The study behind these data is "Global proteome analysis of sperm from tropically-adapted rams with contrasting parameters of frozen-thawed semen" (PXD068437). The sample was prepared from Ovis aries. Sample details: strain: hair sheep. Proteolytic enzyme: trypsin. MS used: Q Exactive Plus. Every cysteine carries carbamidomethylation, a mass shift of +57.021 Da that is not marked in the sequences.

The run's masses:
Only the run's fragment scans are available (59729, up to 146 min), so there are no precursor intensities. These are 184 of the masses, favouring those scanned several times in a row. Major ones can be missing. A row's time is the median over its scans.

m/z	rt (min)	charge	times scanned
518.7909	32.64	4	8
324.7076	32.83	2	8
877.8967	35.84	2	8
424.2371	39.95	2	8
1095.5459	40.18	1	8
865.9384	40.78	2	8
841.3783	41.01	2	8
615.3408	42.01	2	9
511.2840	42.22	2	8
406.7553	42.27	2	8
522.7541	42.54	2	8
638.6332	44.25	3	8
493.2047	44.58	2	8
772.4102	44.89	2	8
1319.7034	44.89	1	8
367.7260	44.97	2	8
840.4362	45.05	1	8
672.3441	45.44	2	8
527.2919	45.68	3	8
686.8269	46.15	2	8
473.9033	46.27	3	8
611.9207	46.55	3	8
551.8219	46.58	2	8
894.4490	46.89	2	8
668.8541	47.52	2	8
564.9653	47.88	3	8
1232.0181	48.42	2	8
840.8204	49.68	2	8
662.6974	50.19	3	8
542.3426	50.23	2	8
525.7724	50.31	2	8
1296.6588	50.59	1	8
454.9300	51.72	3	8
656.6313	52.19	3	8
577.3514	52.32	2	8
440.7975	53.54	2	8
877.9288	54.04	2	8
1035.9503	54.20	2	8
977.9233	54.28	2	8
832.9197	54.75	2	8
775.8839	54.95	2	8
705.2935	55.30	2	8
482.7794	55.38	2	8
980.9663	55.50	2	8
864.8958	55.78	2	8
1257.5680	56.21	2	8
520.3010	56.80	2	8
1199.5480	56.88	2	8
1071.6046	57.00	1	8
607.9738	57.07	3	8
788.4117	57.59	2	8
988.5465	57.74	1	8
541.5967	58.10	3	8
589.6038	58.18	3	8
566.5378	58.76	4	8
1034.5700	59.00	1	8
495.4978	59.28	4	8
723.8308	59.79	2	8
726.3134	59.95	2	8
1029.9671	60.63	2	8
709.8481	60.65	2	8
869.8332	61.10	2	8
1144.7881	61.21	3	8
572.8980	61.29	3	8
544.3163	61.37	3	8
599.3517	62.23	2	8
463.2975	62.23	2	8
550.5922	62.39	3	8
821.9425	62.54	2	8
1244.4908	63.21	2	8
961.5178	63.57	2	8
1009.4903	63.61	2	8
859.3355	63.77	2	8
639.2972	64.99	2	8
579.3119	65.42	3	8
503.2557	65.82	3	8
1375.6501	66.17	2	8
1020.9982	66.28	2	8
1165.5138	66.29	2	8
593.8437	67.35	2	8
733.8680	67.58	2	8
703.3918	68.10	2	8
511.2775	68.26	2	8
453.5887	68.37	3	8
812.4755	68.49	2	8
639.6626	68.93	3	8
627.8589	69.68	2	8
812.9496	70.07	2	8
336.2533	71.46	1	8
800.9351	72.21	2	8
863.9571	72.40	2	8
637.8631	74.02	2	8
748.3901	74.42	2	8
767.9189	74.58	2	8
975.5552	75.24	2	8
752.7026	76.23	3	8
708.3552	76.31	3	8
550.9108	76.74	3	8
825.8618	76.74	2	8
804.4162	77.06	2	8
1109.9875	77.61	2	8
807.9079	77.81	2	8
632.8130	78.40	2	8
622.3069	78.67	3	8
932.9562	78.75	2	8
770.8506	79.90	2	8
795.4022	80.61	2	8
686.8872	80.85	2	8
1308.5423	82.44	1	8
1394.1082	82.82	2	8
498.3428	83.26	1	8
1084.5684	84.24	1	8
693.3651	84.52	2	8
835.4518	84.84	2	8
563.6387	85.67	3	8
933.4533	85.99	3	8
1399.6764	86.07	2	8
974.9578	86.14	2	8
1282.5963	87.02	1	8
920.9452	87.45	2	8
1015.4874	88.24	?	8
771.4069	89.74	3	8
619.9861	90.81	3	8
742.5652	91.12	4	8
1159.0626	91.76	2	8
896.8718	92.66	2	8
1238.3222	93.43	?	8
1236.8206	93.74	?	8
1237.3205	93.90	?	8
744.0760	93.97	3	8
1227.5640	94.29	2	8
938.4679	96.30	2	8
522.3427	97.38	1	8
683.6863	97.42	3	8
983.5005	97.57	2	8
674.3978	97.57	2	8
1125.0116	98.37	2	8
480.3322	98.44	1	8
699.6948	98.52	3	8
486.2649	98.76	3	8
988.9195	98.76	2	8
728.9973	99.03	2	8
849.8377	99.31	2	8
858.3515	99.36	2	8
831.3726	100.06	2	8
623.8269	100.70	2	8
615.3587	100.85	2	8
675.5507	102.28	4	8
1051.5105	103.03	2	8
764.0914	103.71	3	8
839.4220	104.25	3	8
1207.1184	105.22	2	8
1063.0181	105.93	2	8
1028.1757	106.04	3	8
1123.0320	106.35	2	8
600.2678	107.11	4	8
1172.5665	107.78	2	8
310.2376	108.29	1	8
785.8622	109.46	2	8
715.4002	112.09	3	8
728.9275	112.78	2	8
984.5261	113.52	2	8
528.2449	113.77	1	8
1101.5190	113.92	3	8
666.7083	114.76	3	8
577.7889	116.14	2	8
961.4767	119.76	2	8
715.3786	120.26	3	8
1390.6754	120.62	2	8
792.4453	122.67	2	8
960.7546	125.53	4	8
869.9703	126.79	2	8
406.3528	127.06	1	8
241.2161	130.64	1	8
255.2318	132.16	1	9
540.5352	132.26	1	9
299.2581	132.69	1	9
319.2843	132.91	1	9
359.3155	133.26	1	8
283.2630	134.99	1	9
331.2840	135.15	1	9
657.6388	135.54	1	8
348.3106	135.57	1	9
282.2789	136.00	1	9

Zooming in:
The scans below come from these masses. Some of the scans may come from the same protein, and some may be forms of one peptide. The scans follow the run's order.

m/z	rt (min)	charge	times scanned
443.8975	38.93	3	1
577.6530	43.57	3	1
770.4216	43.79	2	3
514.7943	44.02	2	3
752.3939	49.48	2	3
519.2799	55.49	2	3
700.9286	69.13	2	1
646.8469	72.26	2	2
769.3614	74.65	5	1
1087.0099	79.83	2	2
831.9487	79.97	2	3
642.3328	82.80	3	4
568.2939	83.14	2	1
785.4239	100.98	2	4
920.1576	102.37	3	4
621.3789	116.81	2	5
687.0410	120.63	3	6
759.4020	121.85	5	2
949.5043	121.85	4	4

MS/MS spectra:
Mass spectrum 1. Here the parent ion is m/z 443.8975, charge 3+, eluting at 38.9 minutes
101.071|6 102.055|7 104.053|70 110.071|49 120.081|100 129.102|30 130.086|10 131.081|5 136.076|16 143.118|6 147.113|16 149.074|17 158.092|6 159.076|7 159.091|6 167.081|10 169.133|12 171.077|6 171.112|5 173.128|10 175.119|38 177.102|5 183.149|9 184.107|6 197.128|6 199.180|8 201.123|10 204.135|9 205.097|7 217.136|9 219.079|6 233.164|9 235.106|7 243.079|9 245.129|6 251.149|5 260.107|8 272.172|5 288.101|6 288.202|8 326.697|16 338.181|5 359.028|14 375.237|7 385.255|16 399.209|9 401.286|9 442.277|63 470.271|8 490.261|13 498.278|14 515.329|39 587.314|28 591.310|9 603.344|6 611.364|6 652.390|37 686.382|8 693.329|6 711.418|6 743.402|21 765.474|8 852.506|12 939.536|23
Best candidate: MQMSSLHNIIR
Est. probability: 99%
From: Dynein axonemal heavy chain 8 (DNAH8, A0AC11BHY2)
Matched peaks: 175.119 (y1) | 288.202 (y2) | 401.286 (y3) | 515.329 (y4) | 652.390 (y5) | 326.697 (y5++) | 765.474 (y6) | 852.506 (y7) | 939.536 (y8) | 470.271 (y8++) | 260.107 (b2) | 158.092 (y1-NH3) | 591.310 (y10-NH3++) | 243.079 (b2-NH3) | 338.181 (internal-SLH) | 101.071 (Q immonium) | 104.053 (M immonium) | 110.071 (H immonium)

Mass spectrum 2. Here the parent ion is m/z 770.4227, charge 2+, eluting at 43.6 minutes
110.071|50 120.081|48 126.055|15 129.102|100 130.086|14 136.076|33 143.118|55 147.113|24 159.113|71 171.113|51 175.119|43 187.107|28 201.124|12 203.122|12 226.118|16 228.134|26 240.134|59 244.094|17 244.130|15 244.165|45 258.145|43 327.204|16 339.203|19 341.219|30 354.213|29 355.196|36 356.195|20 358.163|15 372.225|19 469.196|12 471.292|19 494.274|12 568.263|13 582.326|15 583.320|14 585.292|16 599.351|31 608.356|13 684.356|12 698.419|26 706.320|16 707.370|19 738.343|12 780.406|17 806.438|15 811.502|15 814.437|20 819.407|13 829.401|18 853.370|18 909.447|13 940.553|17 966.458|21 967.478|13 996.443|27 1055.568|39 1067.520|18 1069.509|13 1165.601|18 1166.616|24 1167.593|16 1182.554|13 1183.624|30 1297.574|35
Best candidate: AVSVQDELVQVQPK
Est. probability: 99%
From: Dynein axonemal heavy chain 8 (DNAH8, A0AC11BHY2)
Matched peaks: 147.113 (y1) | 244.165 (y2) | 372.225 (y3) | 471.292 (y4) | 599.351 (y5) | 698.419 (y6) | 811.502 (y7) | 940.553 (y8) | 1055.568 (y9) | 1183.624 (y10) | 171.113 (b2) | 258.145 (b3) | 129.102 (y1-H2O) | 130.086 (y1-NH3) | 354.213 (y3-H2O) | 355.196 (y3-NH3) | 582.326 (y5-NH3) | 583.320 (y10-H2O++) | 240.134 (b3-H2O) | 339.203 (b4-H2O) | 143.118 (a2) | 327.204 (internal-VQV) | 341.219 (internal-LVQ) | 356.195 (internal-QVQ) | 358.163 (internal-DEL)

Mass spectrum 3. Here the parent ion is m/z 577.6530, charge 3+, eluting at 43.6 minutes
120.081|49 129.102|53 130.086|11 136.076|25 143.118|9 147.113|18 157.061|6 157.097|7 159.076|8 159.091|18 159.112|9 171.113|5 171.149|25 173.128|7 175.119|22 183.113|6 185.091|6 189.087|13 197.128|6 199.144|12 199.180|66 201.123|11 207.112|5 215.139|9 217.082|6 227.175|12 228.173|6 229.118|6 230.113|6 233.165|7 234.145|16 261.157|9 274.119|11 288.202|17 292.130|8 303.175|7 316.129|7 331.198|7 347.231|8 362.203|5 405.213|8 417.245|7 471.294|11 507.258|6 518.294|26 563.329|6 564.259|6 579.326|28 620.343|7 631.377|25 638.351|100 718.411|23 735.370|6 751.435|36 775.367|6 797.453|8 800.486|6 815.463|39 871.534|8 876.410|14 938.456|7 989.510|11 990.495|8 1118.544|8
Best candidate: VKEFLANNPSLTEIR
Est. probability: 99%
From: Dynein axonemal heavy chain 8 (DNAH8, A0AC11BHY2)
Matched peaks: 175.119 (y1) | 288.202 (y2) | 417.245 (y3) | 518.294 (y4) | 631.377 (y5) | 718.411 (y6) | 815.463 (y7) | 228.173 (b2) | 797.453 (y7-H2O) | 405.213 (internal-KEF) | 120.081 (F immonium)

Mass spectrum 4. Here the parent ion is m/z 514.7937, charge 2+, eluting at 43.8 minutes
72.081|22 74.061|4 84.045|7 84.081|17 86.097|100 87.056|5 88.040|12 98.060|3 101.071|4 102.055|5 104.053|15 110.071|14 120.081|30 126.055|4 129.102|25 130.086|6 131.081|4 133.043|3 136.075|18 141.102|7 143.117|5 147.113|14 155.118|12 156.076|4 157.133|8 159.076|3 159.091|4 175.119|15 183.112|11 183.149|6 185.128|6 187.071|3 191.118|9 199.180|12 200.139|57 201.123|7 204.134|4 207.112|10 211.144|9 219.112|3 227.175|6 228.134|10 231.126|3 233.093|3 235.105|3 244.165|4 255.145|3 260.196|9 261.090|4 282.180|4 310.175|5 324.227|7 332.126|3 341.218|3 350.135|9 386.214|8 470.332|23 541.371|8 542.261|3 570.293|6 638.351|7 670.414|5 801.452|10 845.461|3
Best candidate: NIMEAPLLK
Est. probability: 99%
From: Dynein axonemal heavy chain 8 (DNAH8, A0AC11BHY2)
Matched peaks: 147.113 (y1) | 260.196 (y2) | 470.332 (y4) | 541.371 (y5) | 670.414 (y6) | 801.452 (y7) | 228.134 (b2) | 129.102 (y1-H2O) | 130.086 (y1-NH3) | 87.056 (a1) | 200.139 (a2) | 183.149 (internal-PL-CO) | 199.180 (internal-LL-CO) | 211.144 (internal-PL) | 227.175 (internal-LL) | 233.093 (internal-ME-CO) | 261.090 (internal-ME) | 282.180 (internal-APL) | 324.227 (internal-PLL) | 332.126 (internal-MEA) | 84.045 (E-H2O immonium) | 84.081 (K-NH3 immonium) | 86.097 (L/I immonium) | 102.055 (E immonium) | 104.053 (M immonium)

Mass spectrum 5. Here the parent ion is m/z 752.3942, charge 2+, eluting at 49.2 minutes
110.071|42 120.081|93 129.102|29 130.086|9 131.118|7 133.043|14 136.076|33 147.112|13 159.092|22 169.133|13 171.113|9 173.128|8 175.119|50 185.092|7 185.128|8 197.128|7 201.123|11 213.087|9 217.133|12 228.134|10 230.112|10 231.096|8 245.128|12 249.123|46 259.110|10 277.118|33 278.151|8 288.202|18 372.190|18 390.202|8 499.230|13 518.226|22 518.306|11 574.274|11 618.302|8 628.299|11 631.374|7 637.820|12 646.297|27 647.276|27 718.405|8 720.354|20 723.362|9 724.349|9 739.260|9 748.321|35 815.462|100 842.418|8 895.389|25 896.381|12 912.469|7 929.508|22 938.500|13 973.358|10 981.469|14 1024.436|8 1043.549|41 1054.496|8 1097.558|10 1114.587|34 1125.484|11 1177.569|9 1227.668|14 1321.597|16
Compared with scan 3, this peptide measures about 227.16 Da lighter. Recurring here: scan 3's y1, y2, y5, y6 and y7.
Best candidate: EFLANNPSLTEIR
Est. probability: 99%
From: Dynein axonemal heavy chain 8 (DNAH8, A0AC11BHY2)
Matched peaks: 175.119 (y1) | 288.202 (y2) | 631.374 (y5) | 718.405 (y6) | 815.462 (y7) | 929.508 (y8) | 1043.549 (y9) | 1114.587 (y10) | 1227.668 (y11) | 277.118 (b2) | 390.202 (b3) | 912.469 (y8-NH3) | 1097.558 (y10-NH3) | 259.110 (b2-H2O) | 372.190 (b3-H2O) | 249.123 (a2) | 173.128 (internal-SL-CO) | 185.092 (internal-PS) | 185.128 (internal-LA) | 201.123 (internal-SL) | 213.087 (internal-TE-H2O) | 231.096 (internal-TE) | 120.081 (F immonium)

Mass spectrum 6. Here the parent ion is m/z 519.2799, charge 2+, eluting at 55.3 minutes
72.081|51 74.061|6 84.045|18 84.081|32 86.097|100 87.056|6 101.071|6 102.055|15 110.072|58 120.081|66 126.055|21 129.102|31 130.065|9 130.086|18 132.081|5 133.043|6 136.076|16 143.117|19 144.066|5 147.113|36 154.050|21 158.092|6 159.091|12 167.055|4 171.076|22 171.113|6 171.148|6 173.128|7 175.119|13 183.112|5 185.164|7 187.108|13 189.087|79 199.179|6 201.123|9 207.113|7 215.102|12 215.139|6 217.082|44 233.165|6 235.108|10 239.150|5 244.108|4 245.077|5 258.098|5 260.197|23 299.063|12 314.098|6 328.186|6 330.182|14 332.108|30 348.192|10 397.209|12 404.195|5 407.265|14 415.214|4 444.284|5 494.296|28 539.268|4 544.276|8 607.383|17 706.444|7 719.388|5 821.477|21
Best candidate: SEDVISFLK
Est. probability: 99%
From: Dynein axonemal heavy chain 8 (DNAH8, A0AC11BHY2)
Matched peaks: 147.113 (y1) | 260.197 (y2) | 407.265 (y3) | 494.296 (y4) | 607.383 (y5) | 706.444 (y6) | 821.477 (y7) | 217.082 (b2) | 332.108 (b3) | 129.102 (y1-H2O) | 130.086 (y1-NH3) | 314.098 (b3-H2O) | 189.087 (a2) | 173.128 (internal-IS-CO) | 183.112 (internal-IS-H2O) | 187.108 (internal-DV-CO) | 201.123 (internal-IS) | 207.113 (internal-SF-CO) | 215.102 (internal-DV) | 235.108 (internal-SF) | 245.077 (internal-ED) | 328.186 (internal-DVI) | 330.182 (internal-ISF-H2O) | 348.192 (internal-ISF) | 72.081 (V immonium) | 84.045 (E-H2O immonium) | 84.081 (K-NH3 immonium) | 86.097 (L/I immonium) | 102.055 (E immonium) | 120.081 (F immonium)

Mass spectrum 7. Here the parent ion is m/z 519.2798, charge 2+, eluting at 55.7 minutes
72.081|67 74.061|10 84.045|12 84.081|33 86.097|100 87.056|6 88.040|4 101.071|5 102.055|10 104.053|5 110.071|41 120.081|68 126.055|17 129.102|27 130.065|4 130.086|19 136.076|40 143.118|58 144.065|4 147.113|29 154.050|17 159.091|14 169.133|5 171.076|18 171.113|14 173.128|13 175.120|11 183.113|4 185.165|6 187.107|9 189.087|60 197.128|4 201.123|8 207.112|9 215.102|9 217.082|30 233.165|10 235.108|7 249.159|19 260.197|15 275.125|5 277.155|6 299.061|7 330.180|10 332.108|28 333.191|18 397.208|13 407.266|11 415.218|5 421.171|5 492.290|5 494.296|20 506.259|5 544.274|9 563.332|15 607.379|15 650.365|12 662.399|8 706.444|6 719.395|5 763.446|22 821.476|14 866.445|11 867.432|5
Same precursor as scan 6 and at about the same time. The peaks in common include scan 6's b3, y1, y2, y3, y4, y5, y6 and y7.
Best candidate: SEDVISFLK
Est. probability: 99%
From: Dynein axonemal heavy chain 8 (DNAH8, A0AC11BHY2)
Matched peaks: 147.113 (y1) | 260.197 (y2) | 407.266 (y3) | 494.296 (y4) | 607.379 (y5) | 706.444 (y6) | 821.476 (y7) | 217.082 (b2) | 332.108 (b3) | 129.102 (y1-H2O) | 130.086 (y1-NH3) | 189.087 (a2) | 173.128 (internal-IS-CO) | 183.113 (internal-IS-H2O) | 187.107 (internal-DV-CO) | 201.123 (internal-IS) | 207.112 (internal-SF-CO) | 215.102 (internal-DV) | 235.108 (internal-SF) | 415.218 (internal-DVIS) | 72.081 (V immonium) | 84.045 (E-H2O immonium) | 84.081 (K-NH3 immonium) | 86.097 (L/I immonium) | 88.040 (D immonium) | 102.055 (E immonium) | 120.081 (F immonium)

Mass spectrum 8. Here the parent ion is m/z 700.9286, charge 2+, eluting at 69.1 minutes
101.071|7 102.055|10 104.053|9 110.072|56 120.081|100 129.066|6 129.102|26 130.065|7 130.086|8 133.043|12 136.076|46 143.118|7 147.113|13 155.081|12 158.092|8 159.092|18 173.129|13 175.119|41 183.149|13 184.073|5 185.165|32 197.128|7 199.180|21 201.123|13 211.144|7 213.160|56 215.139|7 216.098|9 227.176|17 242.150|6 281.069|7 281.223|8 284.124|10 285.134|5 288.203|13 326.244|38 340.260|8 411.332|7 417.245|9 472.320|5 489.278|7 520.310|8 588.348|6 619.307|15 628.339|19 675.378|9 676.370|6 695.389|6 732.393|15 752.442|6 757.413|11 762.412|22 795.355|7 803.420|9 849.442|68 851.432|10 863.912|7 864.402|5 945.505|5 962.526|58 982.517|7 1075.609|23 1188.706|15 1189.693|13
Best candidate: LVLLLSSSVNSLR
Est. probability: 99%
From: Dynein axonemal heavy chain 8 (DNAH8, A0AC11BHY2)
Matched peaks: 175.119 (y1) | 288.203 (y2) | 489.278 (y4) | 588.348 (y5) | 675.378 (y6) | 762.412 (y7) | 849.442 (y8) | 962.526 (y9) | 1075.609 (y10) | 213.160 (b2) | 326.244 (b3) | 158.092 (y1-NH3) | 945.505 (y9-NH3) | 185.165 (a2) | 340.260 (internal-LLL)

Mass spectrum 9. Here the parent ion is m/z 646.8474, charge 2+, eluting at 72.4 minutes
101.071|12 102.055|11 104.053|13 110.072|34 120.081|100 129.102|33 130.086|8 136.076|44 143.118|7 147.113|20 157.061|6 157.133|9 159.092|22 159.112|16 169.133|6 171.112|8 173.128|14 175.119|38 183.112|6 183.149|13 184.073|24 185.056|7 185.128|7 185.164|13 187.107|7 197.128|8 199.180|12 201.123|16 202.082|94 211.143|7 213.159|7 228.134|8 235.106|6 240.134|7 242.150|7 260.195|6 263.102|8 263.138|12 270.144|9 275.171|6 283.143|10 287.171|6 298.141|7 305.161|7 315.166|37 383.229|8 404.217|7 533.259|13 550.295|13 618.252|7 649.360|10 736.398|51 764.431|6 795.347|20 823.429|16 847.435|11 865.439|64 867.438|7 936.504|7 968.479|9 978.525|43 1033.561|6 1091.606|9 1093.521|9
Best candidate: SNLLESVEVFR
Est. probability: 99%
From: Dynein axonemal heavy chain 8 (DNAH8, A0AC11BHY2)
Matched peaks: 175.119 (y1) | 550.295 (y4) | 649.360 (y5) | 736.398 (y6) | 865.439 (y7) | 978.525 (y8) | 1091.606 (y9) | 202.082 (b2) | 315.166 (b3) | 305.161 (y2-NH3) | 847.435 (y7-H2O) | 184.073 (b2-H2O) | 185.056 (b2-NH3) | 298.141 (b3-NH3) | 287.171 (a3) | 159.112 (internal-SV-CO) | 187.107 (internal-SV) | 228.134 (internal-NL) | 102.055 (E immonium) | 120.081 (F immonium)

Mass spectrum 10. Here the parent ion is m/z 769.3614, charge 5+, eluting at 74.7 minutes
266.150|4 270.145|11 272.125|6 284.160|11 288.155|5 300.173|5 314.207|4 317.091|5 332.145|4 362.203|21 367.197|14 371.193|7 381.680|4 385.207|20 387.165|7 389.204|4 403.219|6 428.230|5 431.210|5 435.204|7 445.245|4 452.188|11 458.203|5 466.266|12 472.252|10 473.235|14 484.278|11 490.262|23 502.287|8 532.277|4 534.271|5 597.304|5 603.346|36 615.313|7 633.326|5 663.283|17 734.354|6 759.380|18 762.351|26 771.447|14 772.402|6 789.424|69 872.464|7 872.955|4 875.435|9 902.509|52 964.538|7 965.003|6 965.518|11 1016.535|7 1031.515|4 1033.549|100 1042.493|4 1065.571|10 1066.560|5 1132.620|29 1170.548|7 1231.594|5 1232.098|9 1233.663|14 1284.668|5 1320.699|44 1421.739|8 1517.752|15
Best candidate: AHENPNVISCCVGDETMGQLLPHLHEQLEVCQK
Est. probability: 90%
From: Dynein axonemal heavy chain 8 (DNAH8, A0AC11BHY2)
Matched peaks: 435.204 (y3) | 534.271 (y4) | 1170.548 (y9) | 1517.752 (y12) | 759.380 (y12++) | 872.464 (y14++) | 965.003 (y16++) | 1231.594 (y21++) | 452.188 (b4) | 663.283 (b6) | 332.145 (b6++) | 762.351 (b7) | 381.680 (b7++) | 875.435 (b8) | 734.354 (a7) | 1232.098 (y21++ isotope)
Probable second peptide in the scan: LTSTVMLWLQTNK (2+, m/z 767.92): 362.203 (y3) | 403.219 (b4) | 490.262 (y4) | 502.287 (b5) | 603.346 (y5) | 633.326 (b6) | 789.424 (y6) | 902.509 (y7) | 1033.549 (y8) | 1132.620 (y9) | 1233.663 (y10) | 1320.699 (y11) | 1421.739 (y12)

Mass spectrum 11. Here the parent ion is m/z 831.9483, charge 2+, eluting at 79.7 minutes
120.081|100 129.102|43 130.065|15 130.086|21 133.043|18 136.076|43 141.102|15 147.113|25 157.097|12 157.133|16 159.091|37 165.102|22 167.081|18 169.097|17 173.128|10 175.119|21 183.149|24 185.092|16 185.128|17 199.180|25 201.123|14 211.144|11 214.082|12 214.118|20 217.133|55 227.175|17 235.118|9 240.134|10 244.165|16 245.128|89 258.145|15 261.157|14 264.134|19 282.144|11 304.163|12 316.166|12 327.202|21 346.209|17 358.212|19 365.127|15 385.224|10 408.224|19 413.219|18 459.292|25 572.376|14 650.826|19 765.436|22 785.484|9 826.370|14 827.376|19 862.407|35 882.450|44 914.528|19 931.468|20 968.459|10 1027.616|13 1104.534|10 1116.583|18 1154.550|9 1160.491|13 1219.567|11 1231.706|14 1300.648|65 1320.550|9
Best candidate: LASCGFLENVILAQK
Est. probability: 99%
From: Dynein axonemal heavy chain 8 (DNAH8, A0AC11BHY2)
Matched peaks: 147.113 (y1) | 346.209 (y3) | 459.292 (y4) | 572.376 (y5) | 785.484 (y7) | 914.528 (y8) | 1027.616 (y9) | 1231.706 (y11) | 185.128 (b2) | 129.102 (y1-H2O) | 130.086 (y1-NH3) | 258.145 (y2-NH3) | 1300.648 (b12-NH3) | 157.133 (a2) | 244.165 (a3) | 327.202 (internal-NVI) | 365.127 (internal-CGF) | 120.081 (F immonium) | 133.043 (C(cam) immonium)

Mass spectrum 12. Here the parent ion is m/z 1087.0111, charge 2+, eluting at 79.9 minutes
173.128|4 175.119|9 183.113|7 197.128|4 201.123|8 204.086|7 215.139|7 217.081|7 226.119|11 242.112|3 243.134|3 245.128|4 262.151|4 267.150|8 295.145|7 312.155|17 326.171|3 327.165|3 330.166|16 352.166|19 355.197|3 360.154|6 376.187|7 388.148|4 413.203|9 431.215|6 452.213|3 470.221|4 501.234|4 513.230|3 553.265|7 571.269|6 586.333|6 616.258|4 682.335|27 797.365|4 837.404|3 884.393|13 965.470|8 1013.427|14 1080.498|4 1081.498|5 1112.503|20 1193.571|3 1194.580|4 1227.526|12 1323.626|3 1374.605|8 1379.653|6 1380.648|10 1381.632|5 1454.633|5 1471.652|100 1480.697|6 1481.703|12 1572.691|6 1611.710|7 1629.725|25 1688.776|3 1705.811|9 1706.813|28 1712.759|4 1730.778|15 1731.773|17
Best candidate: ISELTGTPFDVESDSFCLR
Est. probability: 99%
From: Dynein axonemal heavy chain 8 (DNAH8, A0AC11BHY2)
Matched peaks: 175.119 (y1) | 682.335 (y5) | 797.365 (y6) | 884.393 (y7) | 1013.427 (y8) | 1112.503 (y9) | 1227.526 (y10) | 1374.605 (y11) | 1471.652 (y12) | 1572.691 (y13) | 1629.725 (y14) | 1730.778 (y15) | 201.123 (b2) | 330.166 (b3) | 431.215 (y3-NH3) | 1454.633 (y12-NH3) | 1611.710 (y14-H2O) | 1712.759 (y15-H2O) | 183.113 (b2-H2O) | 312.155 (b3-H2O) | 173.128 (a2) | 197.128 (internal-LT-H2O) | 215.139 (internal-LT) | 217.081 (internal-SE) | 243.134 (internal-EL) | 245.128 (internal-PF) | 360.154 (internal-PFD) | 1731.773 (y15 isotope)

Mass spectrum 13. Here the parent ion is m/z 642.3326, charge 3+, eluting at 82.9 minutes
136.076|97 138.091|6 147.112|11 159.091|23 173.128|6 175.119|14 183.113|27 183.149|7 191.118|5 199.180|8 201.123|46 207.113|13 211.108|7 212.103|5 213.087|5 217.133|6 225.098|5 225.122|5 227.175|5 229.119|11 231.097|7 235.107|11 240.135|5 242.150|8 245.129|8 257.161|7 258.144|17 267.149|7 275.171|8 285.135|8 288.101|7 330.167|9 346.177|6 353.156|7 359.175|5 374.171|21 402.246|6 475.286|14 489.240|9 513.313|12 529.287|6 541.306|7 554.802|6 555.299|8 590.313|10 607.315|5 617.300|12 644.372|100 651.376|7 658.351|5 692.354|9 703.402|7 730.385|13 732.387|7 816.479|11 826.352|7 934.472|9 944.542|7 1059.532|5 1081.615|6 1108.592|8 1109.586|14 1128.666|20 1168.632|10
Best candidate: EVYAFFSHQLLDSLQK
Est. probability: 99%
From: Dynein axonemal heavy chain 8 (DNAH8, A0AC11BHY2)
Matched peaks: 147.112 (y1) | 275.171 (y2) | 138.091 (y2++) | 475.286 (y4) | 590.313 (y5) | 703.402 (y6) | 816.479 (y7) | 944.542 (y8) | 1081.615 (y9) | 541.306 (y9++) | 1168.632 (y10) | 658.351 (y11++) | 229.119 (b2) | 257.161 (y2-H2O) | 258.144 (y2-NH3) | 211.108 (b2-H2O) | 374.171 (b3-H2O) | 201.123 (a2) | 353.156 (internal-SHQ) | 136.076 (Y immonium)

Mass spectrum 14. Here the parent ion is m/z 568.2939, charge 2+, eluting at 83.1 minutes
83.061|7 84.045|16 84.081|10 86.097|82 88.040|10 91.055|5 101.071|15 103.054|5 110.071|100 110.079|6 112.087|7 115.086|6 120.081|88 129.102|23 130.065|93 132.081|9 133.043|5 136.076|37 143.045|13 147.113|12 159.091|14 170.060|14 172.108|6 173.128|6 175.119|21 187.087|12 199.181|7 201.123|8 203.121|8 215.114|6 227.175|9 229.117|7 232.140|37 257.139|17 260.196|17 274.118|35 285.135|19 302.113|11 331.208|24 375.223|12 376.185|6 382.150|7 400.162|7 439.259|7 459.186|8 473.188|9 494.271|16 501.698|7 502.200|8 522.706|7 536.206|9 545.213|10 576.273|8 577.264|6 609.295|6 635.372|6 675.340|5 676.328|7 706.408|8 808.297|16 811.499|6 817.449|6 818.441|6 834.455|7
Best candidate: DWQAFLDLK
Est. probability: 98%
From: Dynein axonemal heavy chain 8 (DNAH8, A0AC11BHY2)
Matched peaks: 147.113 (y1) | 260.196 (y2) | 375.223 (y3) | 635.372 (y5) | 706.408 (y6) | 302.113 (b2) | 129.102 (y1-H2O) | 817.449 (y7-NH3) | 88.040 (a1) | 274.118 (a2) | 376.185 (internal-FLD) | 84.045 (Q-NH3 immonium) | 84.081 (K-NH3 immonium) | 86.097 (L/I immonium) | 101.071 (Q immonium) | 120.081 (F immonium) | 159.091 (W immonium)

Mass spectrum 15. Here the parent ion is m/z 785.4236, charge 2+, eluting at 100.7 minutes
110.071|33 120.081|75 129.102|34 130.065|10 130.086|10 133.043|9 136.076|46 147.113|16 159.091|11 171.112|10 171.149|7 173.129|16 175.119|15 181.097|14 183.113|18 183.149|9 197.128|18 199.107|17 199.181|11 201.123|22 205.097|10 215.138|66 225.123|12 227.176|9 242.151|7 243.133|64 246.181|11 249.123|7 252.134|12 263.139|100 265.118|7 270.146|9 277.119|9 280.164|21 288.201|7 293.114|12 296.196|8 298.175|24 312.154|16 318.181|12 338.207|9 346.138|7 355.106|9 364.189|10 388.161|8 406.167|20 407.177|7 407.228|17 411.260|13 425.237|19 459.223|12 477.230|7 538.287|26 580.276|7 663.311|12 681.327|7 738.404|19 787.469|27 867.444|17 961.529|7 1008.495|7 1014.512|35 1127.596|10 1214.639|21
Best candidate: ELISIFESIYEVK
Est. probability: 99%
From: Dynein axonemal heavy chain 8 (DNAH8, A0AC11BHY2)
Matched peaks: 147.113 (y1) | 246.181 (y2) | 538.287 (y4) | 738.404 (y6) | 867.444 (y7) | 1014.512 (y8) | 1127.596 (y9) | 1214.639 (y10) | 243.133 (b2) | 129.102 (y1-H2O) | 130.086 (y1-NH3) | 225.123 (b2-H2O) | 338.207 (b3-H2O) | 425.237 (b4-H2O) | 215.138 (a2) | 364.189 (internal-SIY) | 120.081 (F immonium) | 136.076 (Y immonium)

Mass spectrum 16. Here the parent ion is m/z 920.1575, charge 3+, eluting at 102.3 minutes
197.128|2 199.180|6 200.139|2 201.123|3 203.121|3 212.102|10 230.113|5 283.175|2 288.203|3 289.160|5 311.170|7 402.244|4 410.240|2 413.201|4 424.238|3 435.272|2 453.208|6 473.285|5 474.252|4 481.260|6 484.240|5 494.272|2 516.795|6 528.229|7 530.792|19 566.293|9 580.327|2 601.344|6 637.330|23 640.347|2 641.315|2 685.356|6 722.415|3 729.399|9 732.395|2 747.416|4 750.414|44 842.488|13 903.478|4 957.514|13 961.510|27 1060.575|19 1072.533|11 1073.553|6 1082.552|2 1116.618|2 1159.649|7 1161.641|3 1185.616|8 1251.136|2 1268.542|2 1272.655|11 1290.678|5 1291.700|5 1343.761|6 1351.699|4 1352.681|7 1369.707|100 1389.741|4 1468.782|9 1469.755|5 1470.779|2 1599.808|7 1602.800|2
Best candidate: SEVHLAIPNVVMVPSLDDIQQAINR
Est. probability: 99%
From: Dynein axonemal heavy chain 8 (DNAH8, A0AC11BHY2)
Matched peaks: 289.160 (y2) | 402.244 (y3) | 473.285 (y4) | 601.344 (y5) | 729.399 (y6) | 842.488 (y7) | 957.514 (y8) | 1072.533 (y9) | 1185.616 (y10) | 1272.655 (y11) | 1369.707 (y12) | 685.356 (y12++) | 1468.782 (y13) | 1599.808 (y14) | 453.208 (b4) | 566.293 (b5) | 637.330 (b6) | 750.414 (b7) | 424.238 (b8++) | 961.510 (b9) | 481.260 (b9++) | 1060.575 (b10) | 530.792 (b10++) | 1159.649 (b11) | 580.327 (b11++) | 1290.678 (b12) | 1389.741 (b13) | 1351.699 (y12-H2O) | 1352.681 (y12-NH3) | 732.395 (b7-H2O) | 1469.755 (b14-NH3) | 722.415 (a7) | 197.128 (internal-VP) | 201.123 (internal-SL) | 212.102 (internal-PN) | 311.170 (internal-PNV) | 410.240 (internal-PNVV) | 413.201 (internal-PSLD) | 435.272 (internal-HLAI) | 528.229 (internal-PSLDD) | 640.347 (internal-PNVVMV) | 641.315 (internal-PSLDDI)

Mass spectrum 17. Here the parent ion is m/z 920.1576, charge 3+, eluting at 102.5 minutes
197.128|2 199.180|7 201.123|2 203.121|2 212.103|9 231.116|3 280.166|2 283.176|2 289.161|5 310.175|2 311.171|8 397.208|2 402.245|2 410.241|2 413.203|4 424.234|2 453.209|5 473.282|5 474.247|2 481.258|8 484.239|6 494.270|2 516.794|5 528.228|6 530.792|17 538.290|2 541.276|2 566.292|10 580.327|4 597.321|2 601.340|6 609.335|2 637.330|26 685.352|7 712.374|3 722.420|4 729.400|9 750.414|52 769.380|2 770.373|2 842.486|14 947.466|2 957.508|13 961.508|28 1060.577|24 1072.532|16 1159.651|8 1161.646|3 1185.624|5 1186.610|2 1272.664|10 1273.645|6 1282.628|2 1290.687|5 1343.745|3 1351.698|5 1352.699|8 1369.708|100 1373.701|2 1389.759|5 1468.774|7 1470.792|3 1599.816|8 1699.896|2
The same precursor as scan 16 and at about the same time. Recurring here: that scan's y8, y9, y10, y11, y12, y12++, y13 and y14.
Best candidate: SEVHLAIPNVVMVPSLDDIQQAINR
Est. probability: 99%
From: Dynein axonemal heavy chain 8 (DNAH8, A0AC11BHY2)
Matched peaks: 289.161 (y2) | 402.245 (y3) | 473.282 (y4) | 601.340 (y5) | 729.400 (y6) | 842.486 (y7) | 957.508 (y8) | 1072.532 (y9) | 1185.624 (y10) | 1272.664 (y11) | 1369.708 (y12) | 685.352 (y12++) | 1468.774 (y13) | 1599.816 (y14) | 453.209 (b4) | 566.292 (b5) | 637.330 (b6) | 750.414 (b7) | 424.234 (b8++) | 961.508 (b9) | 481.258 (b9++) | 1060.577 (b10) | 530.792 (b10++) | 1159.651 (b11) | 580.327 (b11++) | 1290.687 (b12) | 1389.759 (b13) | 712.374 (y6-NH3) | 1351.698 (y12-H2O) | 609.335 (a6) | 722.420 (a7) | 197.128 (internal-VP) | 201.123 (internal-SL) | 203.121 (internal-VM-CO) | 212.103 (internal-PN) | 231.116 (internal-VM) | 311.171 (internal-PNV) | 410.241 (internal-PNVV) | 413.203 (internal-PSLD) | 528.228 (internal-PSLDD) | 541.276 (internal-PNVVM) | 1352.699 (y12-H2O isotope)

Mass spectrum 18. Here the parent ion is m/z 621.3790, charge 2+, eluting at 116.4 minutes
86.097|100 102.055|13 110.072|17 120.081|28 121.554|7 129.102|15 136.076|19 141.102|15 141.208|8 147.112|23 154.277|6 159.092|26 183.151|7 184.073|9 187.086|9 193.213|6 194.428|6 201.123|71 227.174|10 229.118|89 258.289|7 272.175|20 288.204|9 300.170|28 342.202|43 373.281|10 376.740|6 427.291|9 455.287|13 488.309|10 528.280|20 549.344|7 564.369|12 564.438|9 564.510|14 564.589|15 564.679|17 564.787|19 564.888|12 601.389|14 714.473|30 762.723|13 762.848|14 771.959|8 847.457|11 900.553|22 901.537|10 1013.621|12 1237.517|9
Best candidate: VEIWLLDLLK
Est. probability: 99%
From: Dynein axonemal heavy chain 8 (DNAH8, A0AC11BHY2)
Matched peaks: 147.112 (y1) | 373.281 (y3) | 488.309 (y4) | 601.389 (y5) | 714.473 (y6) | 900.553 (y7) | 229.118 (b2) | 342.202 (b3) | 528.280 (b4) | 129.102 (y1-H2O) | 201.123 (a2) | 227.174 (internal-LL) | 272.175 (internal-IW-CO) | 300.170 (internal-IW) | 455.287 (internal-LLDL) | 86.097 (L/I immonium) | 102.055 (E immonium) | 159.092 (W immonium)

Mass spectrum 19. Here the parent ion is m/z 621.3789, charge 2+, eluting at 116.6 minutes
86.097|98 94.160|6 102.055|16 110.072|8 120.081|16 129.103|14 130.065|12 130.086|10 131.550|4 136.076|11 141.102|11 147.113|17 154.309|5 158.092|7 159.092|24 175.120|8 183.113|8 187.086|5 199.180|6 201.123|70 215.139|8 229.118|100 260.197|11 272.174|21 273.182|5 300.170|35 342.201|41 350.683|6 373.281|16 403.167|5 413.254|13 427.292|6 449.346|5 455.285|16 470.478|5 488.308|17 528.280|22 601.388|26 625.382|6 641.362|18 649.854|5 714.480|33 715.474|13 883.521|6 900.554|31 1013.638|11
Same precursor as scan 18 and at about the same time. Recurring here: scan 18's b3, b4, y1, y3, y4, y5, y6 and y7.
Best candidate: VEIWLLDLLK
Est. probability: 99%
From: Dynein axonemal heavy chain 8 (DNAH8, A0AC11BHY2)
Matched peaks: 147.113 (y1) | 260.197 (y2) | 373.281 (y3) | 488.308 (y4) | 601.388 (y5) | 714.480 (y6) | 900.554 (y7) | 1013.638 (y8) | 229.118 (b2) | 342.201 (b3) | 528.280 (b4) | 641.362 (b5) | 129.103 (y1-H2O) | 130.086 (y1-NH3) | 883.521 (y7-NH3) | 201.123 (a2) | 272.174 (internal-IW-CO) | 300.170 (internal-IW) | 413.254 (internal-IWL) | 455.285 (internal-LLDL) | 86.097 (L/I immonium) | 102.055 (E immonium) | 159.092 (W immonium)

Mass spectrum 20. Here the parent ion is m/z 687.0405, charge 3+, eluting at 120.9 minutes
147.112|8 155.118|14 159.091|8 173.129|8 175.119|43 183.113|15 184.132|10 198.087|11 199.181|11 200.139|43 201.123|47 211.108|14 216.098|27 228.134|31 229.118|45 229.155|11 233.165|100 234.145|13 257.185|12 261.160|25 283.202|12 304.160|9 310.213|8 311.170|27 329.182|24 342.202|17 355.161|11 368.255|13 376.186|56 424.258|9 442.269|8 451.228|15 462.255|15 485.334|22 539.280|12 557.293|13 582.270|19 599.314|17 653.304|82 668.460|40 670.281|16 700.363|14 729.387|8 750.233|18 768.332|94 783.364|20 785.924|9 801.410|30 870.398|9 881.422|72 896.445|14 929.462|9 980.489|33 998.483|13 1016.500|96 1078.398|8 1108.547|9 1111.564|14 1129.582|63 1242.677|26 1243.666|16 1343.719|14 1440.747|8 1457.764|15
Best candidate: FLDILNTLISQTTHDLSK
Est. probability: 99%
From: Dynein axonemal heavy chain 8 (DNAH8, A0AC11BHY2)
Matched peaks: 147.112 (y1) | 234.145 (y2) | 462.255 (y4) | 599.314 (y5) | 700.363 (y6) | 801.410 (y7) | 929.462 (y8) | 1016.500 (y9) | 1129.582 (y10) | 1242.677 (y11) | 1343.719 (y12) | 1457.764 (y13) | 729.387 (y13++) | 785.924 (y14++) | 261.160 (b2) | 376.186 (b3) | 998.483 (y9-H2O) | 1111.564 (y10-H2O) | 233.165 (a2) | 311.170 (internal-LNT-H2O) | 329.182 (internal-LNT) | 342.202 (internal-LDI) | 442.269 (internal-ILNT)

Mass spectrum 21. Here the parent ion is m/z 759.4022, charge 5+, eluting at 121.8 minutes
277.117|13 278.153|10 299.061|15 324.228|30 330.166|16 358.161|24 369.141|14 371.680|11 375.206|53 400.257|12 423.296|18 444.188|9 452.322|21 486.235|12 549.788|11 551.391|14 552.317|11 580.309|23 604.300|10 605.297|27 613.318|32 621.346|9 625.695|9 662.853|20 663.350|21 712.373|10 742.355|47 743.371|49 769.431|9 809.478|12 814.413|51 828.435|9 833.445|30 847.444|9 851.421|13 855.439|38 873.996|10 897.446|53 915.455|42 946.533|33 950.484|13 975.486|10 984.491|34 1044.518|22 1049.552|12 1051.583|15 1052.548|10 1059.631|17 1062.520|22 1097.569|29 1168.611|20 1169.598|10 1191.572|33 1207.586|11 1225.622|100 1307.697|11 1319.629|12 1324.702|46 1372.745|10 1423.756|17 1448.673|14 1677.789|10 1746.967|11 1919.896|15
Best candidate: SEILHYATFEQEIDELKPIIVVGALELHTEPMK
Est. probability: 99%
From: Dynein axonemal heavy chain 8 (DNAH8, A0AC11BHY2)
Matched peaks: 278.153 (y2) | 375.206 (y3) | 605.297 (y5) | 742.355 (y6) | 371.680 (y6++) | 855.439 (y7) | 984.491 (y8) | 1097.569 (y9) | 1168.611 (y10) | 1225.622 (y11) | 613.318 (y11++) | 1324.702 (y12) | 662.853 (y12++) | 1423.756 (y13) | 712.373 (y13++) | 1746.967 (y16) | 873.996 (y16++) | 625.695 (y17+++) | 330.166 (b3) | 580.309 (b5) | 743.371 (b6) | 814.413 (b7) | 915.455 (b8) | 1062.520 (b9) | 1191.572 (b10) | 1319.629 (b11) | 1448.673 (b12) | 486.235 (y4-H2O) | 604.300 (y11-H2O++) | 897.446 (b8-H2O) | 1044.518 (b9-H2O) | 552.317 (a5) | 277.117 (internal-FE) | 324.228 (internal-PII) | 358.161 (internal-EID) | 423.296 (internal-PIIV) | 452.322 (internal-LKPI) | 663.350 (y12++ isotope)

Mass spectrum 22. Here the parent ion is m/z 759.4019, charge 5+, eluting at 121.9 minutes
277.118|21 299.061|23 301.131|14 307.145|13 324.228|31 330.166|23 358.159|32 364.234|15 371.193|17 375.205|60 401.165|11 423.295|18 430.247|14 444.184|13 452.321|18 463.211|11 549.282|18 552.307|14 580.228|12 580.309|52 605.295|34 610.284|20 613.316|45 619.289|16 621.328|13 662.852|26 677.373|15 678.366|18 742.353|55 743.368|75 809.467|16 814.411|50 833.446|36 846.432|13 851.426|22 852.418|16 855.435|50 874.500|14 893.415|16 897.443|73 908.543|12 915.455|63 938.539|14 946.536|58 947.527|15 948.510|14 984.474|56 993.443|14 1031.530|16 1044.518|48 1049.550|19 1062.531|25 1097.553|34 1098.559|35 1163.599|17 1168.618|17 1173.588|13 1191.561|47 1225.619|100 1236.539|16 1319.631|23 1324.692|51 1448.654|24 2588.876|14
The same precursor as scan 21 and at about the same time. The peaks in common include scan 21's y7, y8, y9, y10, y11, y11++, y12 and y12++.
Best candidate: SEILHYATFEQEIDELKPIIVVGALELHTEPMK
Est. probability: 99%
From: Dynein axonemal heavy chain 8 (DNAH8, A0AC11BHY2)
Matched peaks: 375.205 (y3) | 605.295 (y5) | 742.353 (y6) | 855.435 (y7) | 984.474 (y8) | 1097.553 (y9) | 549.282 (y9++) | 1168.618 (y10) | 1225.619 (y11) | 613.316 (y11++) | 1324.692 (y12) | 662.852 (y12++) | 330.166 (b3) | 580.309 (b5) | 743.368 (b6) | 814.411 (b7) | 915.455 (b8) | 1062.531 (b9) | 1191.561 (b10) | 1319.631 (b11) | 1448.654 (b12) | 897.443 (b8-H2O) | 1044.518 (b9-H2O) | 277.118 (internal-FE) | 301.131 (internal-HY) | 324.228 (internal-PII) | 358.159 (internal-EID) | 364.234 (internal-ILH) | 371.193 (internal-QEI) | 423.295 (internal-PIIV) | 452.321 (internal-LKPI) | 1098.559 (y9 isotope)

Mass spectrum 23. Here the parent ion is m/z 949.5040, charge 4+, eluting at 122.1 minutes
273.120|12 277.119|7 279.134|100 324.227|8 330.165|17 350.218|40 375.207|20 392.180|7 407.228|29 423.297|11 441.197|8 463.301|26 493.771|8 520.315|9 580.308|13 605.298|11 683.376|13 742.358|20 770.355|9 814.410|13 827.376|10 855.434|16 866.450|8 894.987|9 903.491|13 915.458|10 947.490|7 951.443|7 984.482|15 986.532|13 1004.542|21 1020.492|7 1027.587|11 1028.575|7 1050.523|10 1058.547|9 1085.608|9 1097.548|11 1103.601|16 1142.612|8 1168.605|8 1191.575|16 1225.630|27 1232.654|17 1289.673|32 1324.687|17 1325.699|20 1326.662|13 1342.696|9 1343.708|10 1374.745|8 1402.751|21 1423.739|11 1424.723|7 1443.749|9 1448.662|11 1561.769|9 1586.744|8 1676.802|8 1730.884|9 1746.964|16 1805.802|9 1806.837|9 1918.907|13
Best candidate: SEILHYATFEQEIDELKPIIVVGALELHTEPMK as its M+2 isotope
Est. probability: 99%
From: Dynein axonemal heavy chain 8 (DNAH8, A0AC11BHY2)
Matched peaks: 375.207 (y3) | 605.298 (y5) | 742.358 (y6) | 855.434 (y7) | 984.482 (y8) | 1097.548 (y9) | 1168.605 (y10) | 1225.630 (y11) | 1324.687 (y12) | 1423.739 (y13) | 1746.964 (y16) | 894.987 (y31++++) | 330.165 (b3) | 580.308 (b5) | 814.410 (b7) | 915.458 (b8) | 1191.575 (b10) | 1448.662 (b12) | 1561.769 (b13) | 1676.802 (b14) | 1805.802 (b15) | 1918.907 (b16) | 951.443 (b16-NH3++) | 324.227 (internal-PII) | 423.297 (internal-PIIV) | 1325.699 (y12 isotope)

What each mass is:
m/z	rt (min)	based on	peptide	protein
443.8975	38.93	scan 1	MQMSSLHNIIR	DNAH8
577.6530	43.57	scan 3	VKEFLANNPSLTEIR	DNAH8
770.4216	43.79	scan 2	AVSVQDELVQVQPK	DNAH8
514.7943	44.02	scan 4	NIMEAPLLK	DNAH8
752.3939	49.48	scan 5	EFLANNPSLTEIR	DNAH8
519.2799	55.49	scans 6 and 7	SEDVISFLK	DNAH8
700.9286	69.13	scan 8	LVLLLSSSVNSLR	DNAH8
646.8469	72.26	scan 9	SNLLESVEVFR	DNAH8
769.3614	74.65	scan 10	AHENPNVISCCVGDETMGQLLPHLHEQLEVCQK	DNAH8
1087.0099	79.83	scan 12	ISELTGTPFDVESDSFCLR	DNAH8
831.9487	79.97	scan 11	LASCGFLENVILAQK	DNAH8
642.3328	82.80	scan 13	EVYAFFSHQLLDSLQK	DNAH8
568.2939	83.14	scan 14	DWQAFLDLK	DNAH8
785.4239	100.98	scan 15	ELISIFESIYEVK	DNAH8
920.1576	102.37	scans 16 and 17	SEVHLAIPNVVMVPSLDDIQQAINR	DNAH8
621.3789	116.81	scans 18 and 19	VEIWLLDLLK	DNAH8
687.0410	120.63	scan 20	FLDILNTLISQTTHDLSK	DNAH8
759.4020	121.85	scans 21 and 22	SEILHYATFEQEIDELKPIIVVGALELHTEPMK	DNAH8
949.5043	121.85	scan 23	SEILHYATFEQEIDELKPIIVVGALELHTEPMK as its M+2 isotope	DNAH8

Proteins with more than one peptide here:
- Scans 1, 2, 3, 4, 5, 6, 7, 8, 9, 10, 11, 12, 13, 14, 15, 16, 17, 18, 19, 20, 21, 22 and 23: 18 peptides of Dynein axonemal heavy chain 8 (DNAH8, A0AC11BHY2). These scans cover residues 1012-1024, 1076-1091, 1115-1148, 1225-1237, 1262-1309, 1419-1432, 1435-1445, 1568-1576, 1605-1632, 1775-1807, 1891-1911, 1969-1986 and 2225-2239 of its 4730 residues.